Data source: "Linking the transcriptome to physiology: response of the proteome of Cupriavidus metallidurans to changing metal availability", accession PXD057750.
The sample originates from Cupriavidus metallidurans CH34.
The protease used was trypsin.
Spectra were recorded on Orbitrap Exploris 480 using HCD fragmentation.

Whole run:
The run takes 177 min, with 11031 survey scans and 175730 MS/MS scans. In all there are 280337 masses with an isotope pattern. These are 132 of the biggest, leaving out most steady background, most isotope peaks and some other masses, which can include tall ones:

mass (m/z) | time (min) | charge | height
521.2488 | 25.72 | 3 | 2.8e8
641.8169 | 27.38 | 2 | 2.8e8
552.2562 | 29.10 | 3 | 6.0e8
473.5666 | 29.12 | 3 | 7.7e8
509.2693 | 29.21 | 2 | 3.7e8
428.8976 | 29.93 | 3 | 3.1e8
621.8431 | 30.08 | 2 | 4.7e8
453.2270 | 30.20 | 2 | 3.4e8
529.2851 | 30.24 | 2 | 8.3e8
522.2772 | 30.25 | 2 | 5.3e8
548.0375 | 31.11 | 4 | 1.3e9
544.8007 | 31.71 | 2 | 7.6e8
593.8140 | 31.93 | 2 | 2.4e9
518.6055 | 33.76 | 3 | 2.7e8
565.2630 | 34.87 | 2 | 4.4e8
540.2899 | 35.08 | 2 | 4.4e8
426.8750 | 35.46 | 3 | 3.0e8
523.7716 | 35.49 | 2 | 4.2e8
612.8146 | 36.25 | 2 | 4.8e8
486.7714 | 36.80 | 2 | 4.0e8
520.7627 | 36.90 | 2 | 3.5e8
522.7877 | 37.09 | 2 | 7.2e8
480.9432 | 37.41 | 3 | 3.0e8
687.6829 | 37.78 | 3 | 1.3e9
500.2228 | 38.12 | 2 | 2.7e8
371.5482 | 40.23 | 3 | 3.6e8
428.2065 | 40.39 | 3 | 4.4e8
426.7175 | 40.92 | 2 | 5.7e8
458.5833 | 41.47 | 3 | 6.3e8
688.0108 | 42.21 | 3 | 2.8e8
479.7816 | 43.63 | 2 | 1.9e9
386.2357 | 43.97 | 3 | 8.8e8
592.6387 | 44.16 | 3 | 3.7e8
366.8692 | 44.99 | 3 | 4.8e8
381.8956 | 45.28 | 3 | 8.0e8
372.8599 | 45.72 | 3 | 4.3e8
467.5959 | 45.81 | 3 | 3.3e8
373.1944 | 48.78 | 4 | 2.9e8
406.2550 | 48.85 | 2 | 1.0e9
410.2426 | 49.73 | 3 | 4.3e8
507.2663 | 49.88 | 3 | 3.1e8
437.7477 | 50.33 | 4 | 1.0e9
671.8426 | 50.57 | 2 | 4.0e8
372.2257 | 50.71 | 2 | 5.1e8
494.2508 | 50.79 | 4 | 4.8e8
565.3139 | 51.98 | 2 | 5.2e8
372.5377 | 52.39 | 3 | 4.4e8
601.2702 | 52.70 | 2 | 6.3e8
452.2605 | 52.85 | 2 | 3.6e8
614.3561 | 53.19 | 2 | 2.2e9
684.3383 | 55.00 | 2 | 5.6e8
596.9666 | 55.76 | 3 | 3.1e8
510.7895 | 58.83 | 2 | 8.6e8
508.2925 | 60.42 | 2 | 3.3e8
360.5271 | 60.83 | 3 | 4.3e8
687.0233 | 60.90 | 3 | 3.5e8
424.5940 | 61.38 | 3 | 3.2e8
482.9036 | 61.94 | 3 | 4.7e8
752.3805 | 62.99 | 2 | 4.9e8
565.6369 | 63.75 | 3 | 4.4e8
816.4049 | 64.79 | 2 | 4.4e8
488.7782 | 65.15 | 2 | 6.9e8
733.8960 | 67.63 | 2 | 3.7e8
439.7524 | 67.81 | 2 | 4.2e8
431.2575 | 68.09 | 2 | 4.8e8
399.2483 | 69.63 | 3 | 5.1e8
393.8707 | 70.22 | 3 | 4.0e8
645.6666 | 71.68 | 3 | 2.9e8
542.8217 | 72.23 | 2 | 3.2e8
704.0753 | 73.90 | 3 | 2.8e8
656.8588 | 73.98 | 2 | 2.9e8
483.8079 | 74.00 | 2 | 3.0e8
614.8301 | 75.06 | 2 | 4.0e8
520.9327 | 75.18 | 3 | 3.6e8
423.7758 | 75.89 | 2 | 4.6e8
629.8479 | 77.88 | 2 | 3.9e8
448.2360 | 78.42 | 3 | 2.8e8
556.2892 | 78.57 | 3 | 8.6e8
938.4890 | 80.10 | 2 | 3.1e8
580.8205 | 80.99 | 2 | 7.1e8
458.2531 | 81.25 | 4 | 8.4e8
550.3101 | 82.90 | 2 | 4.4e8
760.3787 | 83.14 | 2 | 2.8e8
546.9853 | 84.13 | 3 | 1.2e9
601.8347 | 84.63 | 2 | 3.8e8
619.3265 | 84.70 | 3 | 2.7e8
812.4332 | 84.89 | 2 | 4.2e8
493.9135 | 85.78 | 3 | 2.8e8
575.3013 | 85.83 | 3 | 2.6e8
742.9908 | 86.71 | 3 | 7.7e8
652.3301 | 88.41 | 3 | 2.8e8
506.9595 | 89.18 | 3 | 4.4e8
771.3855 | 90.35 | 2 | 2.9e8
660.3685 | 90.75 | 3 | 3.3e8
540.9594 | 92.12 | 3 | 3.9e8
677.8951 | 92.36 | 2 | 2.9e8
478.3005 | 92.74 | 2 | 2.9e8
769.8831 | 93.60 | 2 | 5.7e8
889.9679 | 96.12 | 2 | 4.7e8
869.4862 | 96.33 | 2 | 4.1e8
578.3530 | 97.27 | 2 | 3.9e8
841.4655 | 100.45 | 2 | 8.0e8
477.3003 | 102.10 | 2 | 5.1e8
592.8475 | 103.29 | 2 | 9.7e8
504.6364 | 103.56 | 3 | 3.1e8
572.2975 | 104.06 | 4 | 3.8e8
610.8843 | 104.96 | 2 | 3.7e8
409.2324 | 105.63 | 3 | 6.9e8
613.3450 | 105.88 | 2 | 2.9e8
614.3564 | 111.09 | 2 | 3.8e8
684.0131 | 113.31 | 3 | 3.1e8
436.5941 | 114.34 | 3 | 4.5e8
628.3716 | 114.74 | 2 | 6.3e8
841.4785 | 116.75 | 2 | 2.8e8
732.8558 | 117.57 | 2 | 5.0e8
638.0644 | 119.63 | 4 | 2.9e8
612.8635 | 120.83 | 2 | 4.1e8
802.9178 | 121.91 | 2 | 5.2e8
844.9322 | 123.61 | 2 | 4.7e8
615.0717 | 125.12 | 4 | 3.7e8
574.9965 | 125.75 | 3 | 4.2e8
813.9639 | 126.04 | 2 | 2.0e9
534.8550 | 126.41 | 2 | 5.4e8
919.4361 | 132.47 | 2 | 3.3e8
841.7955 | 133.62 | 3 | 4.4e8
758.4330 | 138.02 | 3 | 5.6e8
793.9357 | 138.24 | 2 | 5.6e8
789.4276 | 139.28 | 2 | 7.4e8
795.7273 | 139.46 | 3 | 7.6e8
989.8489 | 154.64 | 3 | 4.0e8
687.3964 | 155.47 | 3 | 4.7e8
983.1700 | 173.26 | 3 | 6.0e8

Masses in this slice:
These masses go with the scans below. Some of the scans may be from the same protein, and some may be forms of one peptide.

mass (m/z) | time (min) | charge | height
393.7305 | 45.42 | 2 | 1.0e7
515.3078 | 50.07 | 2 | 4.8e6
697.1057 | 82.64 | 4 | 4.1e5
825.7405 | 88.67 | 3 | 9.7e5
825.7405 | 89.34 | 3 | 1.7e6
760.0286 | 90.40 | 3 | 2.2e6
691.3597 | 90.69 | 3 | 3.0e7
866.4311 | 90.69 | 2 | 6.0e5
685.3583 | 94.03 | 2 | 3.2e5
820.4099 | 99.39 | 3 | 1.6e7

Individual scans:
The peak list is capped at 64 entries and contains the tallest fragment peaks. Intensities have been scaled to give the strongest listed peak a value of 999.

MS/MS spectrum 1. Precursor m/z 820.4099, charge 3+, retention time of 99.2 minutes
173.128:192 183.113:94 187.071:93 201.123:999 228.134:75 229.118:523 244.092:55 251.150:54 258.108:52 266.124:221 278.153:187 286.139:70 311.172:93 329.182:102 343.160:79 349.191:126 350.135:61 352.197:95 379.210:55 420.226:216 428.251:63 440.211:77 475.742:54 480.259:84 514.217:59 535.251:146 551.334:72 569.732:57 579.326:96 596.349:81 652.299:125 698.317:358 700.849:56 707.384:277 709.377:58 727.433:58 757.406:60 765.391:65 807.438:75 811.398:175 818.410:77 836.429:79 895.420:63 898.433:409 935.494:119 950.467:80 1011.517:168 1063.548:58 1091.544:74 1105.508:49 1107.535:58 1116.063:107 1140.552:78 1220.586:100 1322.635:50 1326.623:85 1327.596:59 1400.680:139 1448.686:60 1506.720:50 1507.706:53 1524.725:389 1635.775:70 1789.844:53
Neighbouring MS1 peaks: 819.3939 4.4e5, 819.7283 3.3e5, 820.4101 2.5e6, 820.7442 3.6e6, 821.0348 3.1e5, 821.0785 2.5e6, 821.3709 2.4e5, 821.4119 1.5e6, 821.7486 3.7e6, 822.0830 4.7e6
Ranked matches:
1. VEGGITLHQPTGEELSIYDAAMK (near certain, 99%)
Protein: Aconitate hydratase (acnA2, Q1LKF7)
Ions assigned:
- a2+, 201.123
- b2+, 229.118
- y8+, 898.433
- y14+, 1524.725
- y6+, 698.317
- HQ internal, 266.124
- y4+, 420.226
- y2+, 278.153
- y7+, 811.398
- y9+, 1011.517
- y5+, 535.251
- y3+, 349.191
- b9+, 935.494
- y21++, 1116.063
- GGIT internal, 329.182
- TLH internal, 352.197
- EG internal, 187.071
- y12+, 1326.623
- TLHQ internal, 480.259
- b4+, 343.160
- y10+, 1140.552
- GGI internal, 228.134
- b8+, 807.438
- b21++, 1091.544
- b3+, 286.139
- y15-NH3+, 1635.775
- y16++, 895.420
- YDA internal, 350.135
- b14+, 1448.686
- PTGEE internal, 514.217
- y21-NH3++, 1107.535
- LHQ internal, 379.210
- EGG internal, 244.092
- LH internal, 251.150
- y16+, 1789.844
- y14-NH3+, 1507.706
- DAA internal, 258.108
- y14-H2O+, 1506.720

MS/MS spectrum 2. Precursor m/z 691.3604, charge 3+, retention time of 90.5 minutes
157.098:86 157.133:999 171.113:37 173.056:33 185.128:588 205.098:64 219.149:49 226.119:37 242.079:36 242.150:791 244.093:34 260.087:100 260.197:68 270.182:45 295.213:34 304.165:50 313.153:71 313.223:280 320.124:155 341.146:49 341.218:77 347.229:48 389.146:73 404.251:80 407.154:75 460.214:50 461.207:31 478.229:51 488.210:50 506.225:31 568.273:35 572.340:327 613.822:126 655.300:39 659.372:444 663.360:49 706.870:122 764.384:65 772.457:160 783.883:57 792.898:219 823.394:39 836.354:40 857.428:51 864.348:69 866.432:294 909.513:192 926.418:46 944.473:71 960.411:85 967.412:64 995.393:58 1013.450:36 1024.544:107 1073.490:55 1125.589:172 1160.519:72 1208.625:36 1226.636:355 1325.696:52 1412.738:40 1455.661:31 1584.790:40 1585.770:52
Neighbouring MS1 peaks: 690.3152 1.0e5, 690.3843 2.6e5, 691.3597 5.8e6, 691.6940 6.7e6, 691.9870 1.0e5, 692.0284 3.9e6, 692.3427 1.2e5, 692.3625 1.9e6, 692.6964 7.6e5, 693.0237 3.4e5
Ranked matches:
1. ALGVFGDSVTTDHISPAGSIK (near certain, 99%)
Protein: Aconitate hydratase (acnA2, Q1LKF7)
Ions assigned:
- a2+, 157.133
- b3+, 242.150
- b2+, 185.128
- y7+, 659.372
- y12+, 1226.636
- y6+, 572.340
- y17++, 866.432
- a4+, 313.223
- y16++, 792.898
- y9+, 909.513
- y11+, 1125.589
- y8+, 772.457
- FGD internal, 320.124
- y12++, 613.822
- y14++, 706.870
- y10+, 1024.544
- GDS internal, 260.087
- GV internal, 157.098
- y4+, 404.251
- b4+, 341.218
- FGDS internal, 407.154
- SPAG internal, 313.153
- y19++, 944.473
- y2+, 260.197
- y15++, 764.384
- FG internal, 205.098
- y13+, 1325.696
- y17-H2O++, 857.428
- GVF internal, 304.165
- y13++, 663.360
- y3+, 347.229
- LGV internal, 270.182
- y16+, 1584.790
- y14+, 1412.738
- LG internal, 171.113
- PAG internal, 226.119
- GDS-H2O internal, 242.079
- y12-H2O+, 1208.625
- GD internal, 173.056

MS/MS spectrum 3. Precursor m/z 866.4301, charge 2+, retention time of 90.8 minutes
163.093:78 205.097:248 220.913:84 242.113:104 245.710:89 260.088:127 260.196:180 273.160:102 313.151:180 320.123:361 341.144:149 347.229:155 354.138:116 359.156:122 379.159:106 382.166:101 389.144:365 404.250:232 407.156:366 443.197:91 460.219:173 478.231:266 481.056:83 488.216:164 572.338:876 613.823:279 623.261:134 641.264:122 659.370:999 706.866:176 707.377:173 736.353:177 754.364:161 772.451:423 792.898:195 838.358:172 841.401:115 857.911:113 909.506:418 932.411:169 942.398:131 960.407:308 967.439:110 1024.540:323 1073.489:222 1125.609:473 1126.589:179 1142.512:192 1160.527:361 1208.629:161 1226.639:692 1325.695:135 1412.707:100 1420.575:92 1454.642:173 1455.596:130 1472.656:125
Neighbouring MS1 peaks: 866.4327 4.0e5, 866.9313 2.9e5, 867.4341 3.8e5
Relative to scan 2, the neutral mass is about 340.21 Da lighter. The two peak together, so the shorter may have broken off the longer in the ion source. Recurring here: scan 2's y8+, y9+, y10+, y12+, y12++, y13+, y14++ and y16++.
Ranked matches:
1. FGDSVTTDHISPAGSIK (near certain, 99%)
Protein: Aconitate hydratase (acnA2, Q1LKF7)
Ions assigned:
- y7+, 659.370
- y6+, 572.338
- y12+, 1226.639
- y8+, 772.451
- y9+, 909.506
- b4+, 407.156
- b4-H2O+, 389.144
- b3+, 320.123
- b11+, 1160.527
- y10+, 1024.540
- b9+, 960.407
- y12++, 613.823
- b2+, 205.097
- y4+, 404.250
- b10+, 1073.489
- y16++, 792.898
- b11-H2O+, 1142.512
- y2+, 260.196
- SPAG internal, 313.151
- y14++, 706.866
- b15-H2O+, 1454.642
- a9+, 932.411
- b5-H2O+, 488.216
- y12-H2O+, 1208.629
- y3+, 347.229
- y13+, 1325.695
- b9-H2O+, 942.398
- GDS internal, 260.088
- b15+, 1472.656
- GDSV internal, 359.156
- TDH internal, 354.138
- parent-NH3++, 857.911
- a4+, 379.159

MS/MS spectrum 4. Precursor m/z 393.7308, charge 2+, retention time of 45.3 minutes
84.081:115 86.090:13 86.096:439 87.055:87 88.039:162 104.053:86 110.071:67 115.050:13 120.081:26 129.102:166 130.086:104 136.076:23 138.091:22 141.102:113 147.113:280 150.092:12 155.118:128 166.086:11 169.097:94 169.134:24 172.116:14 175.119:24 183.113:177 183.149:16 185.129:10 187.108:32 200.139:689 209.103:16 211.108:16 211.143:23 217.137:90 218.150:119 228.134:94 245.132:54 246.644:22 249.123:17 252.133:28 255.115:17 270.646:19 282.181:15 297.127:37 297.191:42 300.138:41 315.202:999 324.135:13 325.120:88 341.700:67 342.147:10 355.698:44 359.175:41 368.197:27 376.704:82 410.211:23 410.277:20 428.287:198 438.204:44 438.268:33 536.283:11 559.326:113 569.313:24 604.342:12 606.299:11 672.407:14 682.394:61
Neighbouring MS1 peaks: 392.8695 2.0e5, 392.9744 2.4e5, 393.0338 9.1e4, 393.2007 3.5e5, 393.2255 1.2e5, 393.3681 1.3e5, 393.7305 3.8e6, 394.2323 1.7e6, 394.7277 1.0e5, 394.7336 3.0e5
Ranked matches:
1. NLMIPAK (near certain, 99%)
Protein: Aconitate hydratase (acnA2, Q1LKF7)
Ions assigned:
- y3+, 315.202
- a2+, 200.139
- immonium L/I, 86.096
- y1+, 147.113
- y4+, 428.287
- y1-H2O+, 129.102
- y2+, 218.150
- immonium K-NH3, 84.081
- y5+, 559.326
- PA-CO internal, 141.102
- y1-NH3+, 130.086
- b2+, 228.134
- PA internal, 169.097
- LM-CO internal, 217.137
- a1+, 87.055
- immonium M, 104.053
- LM internal, 245.132
- y3-H2O+, 297.191
- b3+, 359.175
- b5+, 569.313
- IP internal, 211.143
- y4-H2O+, 410.277
- b2-NH3+, 211.108
- IP-CO internal, 183.149
- IPA internal, 282.181
- y6+, 672.407
- b3-NH3+, 342.147

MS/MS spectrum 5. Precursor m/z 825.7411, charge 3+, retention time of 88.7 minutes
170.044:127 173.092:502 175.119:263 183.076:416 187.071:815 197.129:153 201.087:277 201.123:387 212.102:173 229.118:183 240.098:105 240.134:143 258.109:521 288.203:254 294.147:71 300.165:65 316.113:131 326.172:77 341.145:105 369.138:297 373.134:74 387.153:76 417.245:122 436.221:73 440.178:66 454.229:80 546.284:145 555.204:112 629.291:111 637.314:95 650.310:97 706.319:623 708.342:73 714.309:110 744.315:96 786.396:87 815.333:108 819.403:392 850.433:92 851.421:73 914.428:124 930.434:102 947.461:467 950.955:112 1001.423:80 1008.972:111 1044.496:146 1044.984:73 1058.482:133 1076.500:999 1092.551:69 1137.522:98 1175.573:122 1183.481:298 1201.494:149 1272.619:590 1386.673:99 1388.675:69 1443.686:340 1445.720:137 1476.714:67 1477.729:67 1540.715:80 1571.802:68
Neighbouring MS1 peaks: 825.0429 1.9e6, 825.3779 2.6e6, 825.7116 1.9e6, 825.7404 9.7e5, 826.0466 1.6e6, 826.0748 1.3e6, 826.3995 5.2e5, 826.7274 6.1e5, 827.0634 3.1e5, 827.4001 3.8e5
Relative to scan 1, this peptide measures about 15.99 Da heavier. The peaks in common include scan 1's b2+. Shifted by that mass: scan 1's y2+ to 294.147, y4+ to 436.221, y6+ to 714.309, y8+ to 914.428, y14+ to 1540.715.
Ranked matches:
1. VEGGITLHQPTGEELSIYDAAM[Oxidation]K (very likely, 90%)
Protein: Aconitate hydratase (acnA2, Q1LKF7)
Ions assigned:
- a2+, 201.123
- b2+, 229.118
- y8+, 914.428
- y17-H2O++, 950.955
- y6+, 714.309
- y6-CH4SO+, 650.310
- y8-CH4SO+, 850.433
- y14+, 1540.715
- y4+, 436.221
- y2+, 294.147
- y10-CH4SO+, 1092.551
- y14-CH4SO+ 13C, 1477.729
- y14-CH4SO+, 1476.714
Likely co-fragmented peptide: EAGEADAEEKGNPVEQIC[Carbamidomethyl]EELR (3+, m/z 825.04): y1+ 175.119, b2+ 201.087, b3+ 258.109, y2+ 288.203, b4+ 387.153, y3+ 417.245, y4+ 546.284, y5+ 706.319, y6+ 819.403, y7+ 947.461, y8+ 1076.500, y9+ 1175.573, b12+ 1201.494, y10+ 1272.619, y11+ 1386.673, y12+ 1443.686

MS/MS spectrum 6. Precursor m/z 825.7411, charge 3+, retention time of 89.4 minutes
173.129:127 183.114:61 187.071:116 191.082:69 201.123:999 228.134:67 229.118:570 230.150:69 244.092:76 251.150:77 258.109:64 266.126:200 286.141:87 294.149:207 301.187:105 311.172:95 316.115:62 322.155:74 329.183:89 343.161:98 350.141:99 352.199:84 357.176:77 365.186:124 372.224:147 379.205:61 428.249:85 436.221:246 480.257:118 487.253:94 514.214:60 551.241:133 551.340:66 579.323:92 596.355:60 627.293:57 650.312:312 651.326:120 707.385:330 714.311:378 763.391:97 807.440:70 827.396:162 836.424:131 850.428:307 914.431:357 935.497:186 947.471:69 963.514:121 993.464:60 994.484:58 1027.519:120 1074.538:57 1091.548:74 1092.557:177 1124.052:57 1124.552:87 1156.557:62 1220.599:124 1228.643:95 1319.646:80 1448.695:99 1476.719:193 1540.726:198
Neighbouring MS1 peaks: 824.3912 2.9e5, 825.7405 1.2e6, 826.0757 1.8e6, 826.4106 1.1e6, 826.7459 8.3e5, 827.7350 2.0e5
The same precursor as scan 5. The peaks in common include scan 5's b2+, y2+, y4+, y6+, y8+ and y14+.
Ranked matches:
1. VEGGITLHQPTGEELSIYDAAM[Oxidation]K (near certain, 99%)
Protein: Aconitate hydratase (acnA2, Q1LKF7)
Ions assigned:
- a2+, 201.123
- b2+, 229.118
- y6+, 714.311
- y8+, 914.431
- y6-CH4SO+, 650.312
- y8-CH4SO+, 850.428
- y4+, 436.221
- y2+, 294.149
- HQ internal, 266.126
- y14+, 1540.726
- y14-CH4SO+, 1476.719
- b9+, 935.497
- y10-CH4SO+, 1092.557
- y7+, 827.396
- y4-CH4SO+, 372.224
- y5+, 551.241
- y3+, 365.186
- y9-CH4SO+, 963.514
- b13-H2O++, 651.326
- y9+, 1027.519
- TLHQ internal, 480.257
- EG internal, 187.071
- y3-CH4SO+, 301.187
- b14+, 1448.695
- b4+, 343.161
- y5-CH4SO+, 487.253
- GGIT internal, 329.183
- y21++ 13C, 1124.552
- b3+, 286.141
- TLH internal, 352.199
- b13+, 1319.646
- LH internal, 251.150
- EGGI internal, 357.176
- EGG internal, 244.092
- b21++, 1091.548
- b8+, 807.440
- y2-CH4SO+, 230.150
- GGI internal, 228.134
- DAA internal, 258.109
- GEE internal, 316.115
- y10+, 1156.557
- PTGEE internal, 514.214
- y21++, 1124.052

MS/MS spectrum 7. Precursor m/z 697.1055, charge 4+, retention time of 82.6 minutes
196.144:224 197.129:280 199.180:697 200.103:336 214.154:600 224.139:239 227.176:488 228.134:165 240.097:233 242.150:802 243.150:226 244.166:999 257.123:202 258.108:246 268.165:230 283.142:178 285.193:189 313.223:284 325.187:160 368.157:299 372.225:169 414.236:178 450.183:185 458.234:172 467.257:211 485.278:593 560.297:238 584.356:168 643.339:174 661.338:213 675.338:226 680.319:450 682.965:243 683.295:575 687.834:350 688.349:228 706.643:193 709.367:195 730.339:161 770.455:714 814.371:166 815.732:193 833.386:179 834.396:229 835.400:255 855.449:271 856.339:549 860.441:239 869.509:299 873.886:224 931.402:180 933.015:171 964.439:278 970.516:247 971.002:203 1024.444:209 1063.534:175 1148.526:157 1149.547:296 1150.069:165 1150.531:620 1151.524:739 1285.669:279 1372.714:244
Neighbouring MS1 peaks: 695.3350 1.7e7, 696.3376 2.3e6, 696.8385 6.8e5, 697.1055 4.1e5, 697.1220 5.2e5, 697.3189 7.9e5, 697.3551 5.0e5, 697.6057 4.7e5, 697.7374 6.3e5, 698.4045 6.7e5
Ranked matches:
1. ALGVFGDSVTTDHISPAGSIK[Carbamidomethyl]DTSPAGK (toss-up, 40%)
Protein: Aconitate hydratase (acnA2, Q1LKF7), if the peptide is right
Ions assigned:
- b3+, 242.150
- a3+, 214.154
- y23++, 1149.547
- y13+, 1285.669
- y14+, 1372.714
- b3-H2O+, 224.139
- y8+, 860.441
- y6+, 560.297
- y7+, 675.338
- y21+++, 709.367
- y24+++, 815.732
- IK[Carbamidomethyl]D internal, 414.236
- y21++, 1063.534
- y13++, 643.339
- y14+++, 458.234
- y4+, 372.225
- y9+++, 325.187

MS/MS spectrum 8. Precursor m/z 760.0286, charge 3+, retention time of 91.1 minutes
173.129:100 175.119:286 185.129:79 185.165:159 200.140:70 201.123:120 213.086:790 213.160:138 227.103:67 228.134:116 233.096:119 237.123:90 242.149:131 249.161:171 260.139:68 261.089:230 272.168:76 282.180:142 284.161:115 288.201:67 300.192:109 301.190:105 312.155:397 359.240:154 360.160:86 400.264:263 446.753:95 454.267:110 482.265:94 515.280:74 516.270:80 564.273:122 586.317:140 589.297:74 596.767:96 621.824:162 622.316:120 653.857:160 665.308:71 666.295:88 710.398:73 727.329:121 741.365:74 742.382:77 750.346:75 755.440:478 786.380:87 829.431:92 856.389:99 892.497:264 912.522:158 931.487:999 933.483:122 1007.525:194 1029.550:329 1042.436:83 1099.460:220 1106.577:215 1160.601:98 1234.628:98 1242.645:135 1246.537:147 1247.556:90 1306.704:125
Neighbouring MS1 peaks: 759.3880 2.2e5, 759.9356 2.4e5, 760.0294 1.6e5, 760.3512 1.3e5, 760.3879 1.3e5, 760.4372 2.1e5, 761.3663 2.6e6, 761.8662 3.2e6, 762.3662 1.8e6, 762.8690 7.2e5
Ranked matches:
1. YIAEGTPTVVFGGEEYGTGSSR isolated at M+1 (very likely, 90%)
Protein: Aconitate hydratase (acnA2, Q1LKF7)
Ions assigned:
- y1+, 175.119
- y11+, 1099.460
- a2+, 249.161
- y12+, 1246.537
- y6+, 564.273
- y7+, 727.329
- y8+, 856.389
- b11-H2O+, 1160.601
- y10+, 1042.436

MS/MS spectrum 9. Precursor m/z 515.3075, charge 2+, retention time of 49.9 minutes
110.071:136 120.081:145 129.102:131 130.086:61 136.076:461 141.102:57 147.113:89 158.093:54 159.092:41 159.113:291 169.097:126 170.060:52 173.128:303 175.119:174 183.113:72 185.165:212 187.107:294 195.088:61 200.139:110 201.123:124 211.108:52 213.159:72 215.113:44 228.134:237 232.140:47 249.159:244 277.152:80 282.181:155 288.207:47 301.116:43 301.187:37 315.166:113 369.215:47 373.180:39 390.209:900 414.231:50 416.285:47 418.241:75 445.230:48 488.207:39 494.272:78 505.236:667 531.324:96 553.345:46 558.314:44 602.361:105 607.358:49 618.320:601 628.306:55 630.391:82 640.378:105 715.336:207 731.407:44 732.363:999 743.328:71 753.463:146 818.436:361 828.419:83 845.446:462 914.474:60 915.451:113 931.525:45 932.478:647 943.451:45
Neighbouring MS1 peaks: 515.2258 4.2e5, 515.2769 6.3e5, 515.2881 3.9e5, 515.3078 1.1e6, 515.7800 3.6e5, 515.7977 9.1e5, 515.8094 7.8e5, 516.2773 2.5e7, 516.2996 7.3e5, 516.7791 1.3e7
Ranked matches:
1. YLLSHGVLK (very likely, 90%)
Protein: Aconitate hydratase (acnA2, Q1LKF7)
Ions assigned:
- immonium Y, 136.076
- a2+, 249.159
- y7+, 753.463
- immonium H, 110.071
- y1-H2O+, 129.102
- y6+, 640.378
- y1+, 147.113
- b2+, 277.152
- y1-NH3+, 130.086
- y4+, 416.285
- y5+, 553.345
Likely co-fragmented peptide: VSLNLDGTGR (2+, m/z 516.28): y1+ 175.119, b2+ 187.107, y2+ 232.140, y4+ 390.209, y5+ 505.236, y6+ 618.320, y7+ 732.363, y8+ 845.446, y9+ 932.478

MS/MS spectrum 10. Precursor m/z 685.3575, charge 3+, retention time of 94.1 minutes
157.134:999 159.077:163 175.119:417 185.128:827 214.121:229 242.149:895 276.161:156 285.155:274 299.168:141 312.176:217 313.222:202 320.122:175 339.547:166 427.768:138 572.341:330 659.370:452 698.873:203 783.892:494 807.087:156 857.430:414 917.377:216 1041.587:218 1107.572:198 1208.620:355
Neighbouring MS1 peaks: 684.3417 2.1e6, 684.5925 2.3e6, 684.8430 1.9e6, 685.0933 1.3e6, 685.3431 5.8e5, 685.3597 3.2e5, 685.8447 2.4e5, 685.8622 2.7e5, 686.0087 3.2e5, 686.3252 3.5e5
Ranked matches:
1. ALGVFGDSVTT[Dehydrated]DHISPAGSIK (long shot, 20%)
2. ALGVFGDSVTTD[Dehydrated]HISPAGSIK (long shot, 15%)
Protein: Aconitate hydratase (acnA2, Q1LKF7), if the peptide is right
Ions assigned (top candidate):
- a2+, 157.134
- b3+, 242.149
- b2+, 185.128
- y16++, 783.892
- y7+, 659.370
- y17++, 857.430
- y12+, 1208.620
- y6+, 572.341
- y11+, 1107.572
- FGD internal, 320.122

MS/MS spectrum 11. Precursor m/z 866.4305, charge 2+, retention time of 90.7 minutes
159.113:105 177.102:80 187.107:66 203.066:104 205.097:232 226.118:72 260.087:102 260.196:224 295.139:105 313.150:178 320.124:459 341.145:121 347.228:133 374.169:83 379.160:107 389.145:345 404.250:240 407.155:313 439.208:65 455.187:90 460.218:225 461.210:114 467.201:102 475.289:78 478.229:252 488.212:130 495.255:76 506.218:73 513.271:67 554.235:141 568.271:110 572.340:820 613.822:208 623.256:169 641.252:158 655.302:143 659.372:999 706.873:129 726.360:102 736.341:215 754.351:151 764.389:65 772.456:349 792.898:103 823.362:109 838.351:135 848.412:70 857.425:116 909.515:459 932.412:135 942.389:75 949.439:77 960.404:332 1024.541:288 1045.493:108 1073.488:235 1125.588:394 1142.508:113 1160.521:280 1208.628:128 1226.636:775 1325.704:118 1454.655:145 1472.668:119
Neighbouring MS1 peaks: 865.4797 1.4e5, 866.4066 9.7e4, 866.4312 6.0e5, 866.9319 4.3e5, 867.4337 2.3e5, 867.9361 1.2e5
Same precursor as scan 3 and at about the same time. Recurring here: that scan's y8+, y9+, y10+, y12+, y12++, y13+, y14++ and y16++.
Ranked matches:
1. FGDSVTTDHISPAGSIK (near certain, 99%)
Protein: Aconitate hydratase (acnA2, Q1LKF7)
Ions assigned:
- y7+, 659.372
- y6+, 572.340
- y12+, 1226.636
- b3+, 320.124
- y9+, 909.515
- y11+, 1125.588
- y8+, 772.456
- b4-H2O+, 389.145
- b9+, 960.404
- b4+, 407.155
- y10+, 1024.541
- b11+, 1160.521
- y4+, 404.250
- b10+, 1073.488
- b2+, 205.097
- y2+, 260.196
- y12++, 613.822
- SPAG internal, 313.150
- b15-H2O+, 1454.655
- a9+, 932.412
- y3+, 347.228
- b5-H2O+, 488.212
- y14++, 706.873
- y12-H2O+, 1208.628
- b15+, 1472.668
- y13+, 1325.704
- parent-H2O++, 857.425
- b11-H2O+, 1142.508
- a10+, 1045.493
- a4+, 379.160
- SV-CO internal, 159.113
- DS internal, 203.066
- y16++, 792.898
- GDS internal, 260.087
- TTDH internal, 455.187
- a2+, 177.102
- y5+, 475.289
- b9-H2O+, 942.389
- PAG internal, 226.118
- SV internal, 187.107
- y15++, 764.389

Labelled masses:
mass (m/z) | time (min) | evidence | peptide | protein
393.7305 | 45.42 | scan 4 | NLMIPAK | acnA2
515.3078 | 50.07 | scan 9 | YLLSHGVLK | acnA2
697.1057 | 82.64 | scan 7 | ALGVFGDSVTTDHISPAGSIK[Carbamidomethyl]DTSPAGK (only a guess) | acnA2, if the peptide is right
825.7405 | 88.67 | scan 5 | VEGGITLHQPTGEELSIYDAAM[Oxidation]K | acnA2
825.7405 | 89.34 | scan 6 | VEGGITLHQPTGEELSIYDAAM[Oxidation]K | acnA2
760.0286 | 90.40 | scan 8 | YIAEGTPTVVFGGEEYGTGSSR isolated at M+1 | acnA2
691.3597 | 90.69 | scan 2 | ALGVFGDSVTTDHISPAGSIK | acnA2
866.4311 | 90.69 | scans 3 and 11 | FGDSVTTDHISPAGSIK | acnA2
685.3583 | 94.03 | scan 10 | ALGVFGDSVTT[Dehydrated]DHISPAGSIK (only a guess) | acnA2, if the peptide is right
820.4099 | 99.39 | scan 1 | VEGGITLHQPTGEELSIYDAAMK | acnA2

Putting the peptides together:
- Scans 1, 2, 3, 4, 5, 6, 8, 9 and 11: 6 peptides of Aconitate hydratase (acnA2, Q1LKF7). These scans cover residues 666-686, 694-702, 730-736 and 742-786 of its 901 residues. Scans 7 and 10 may belong here too.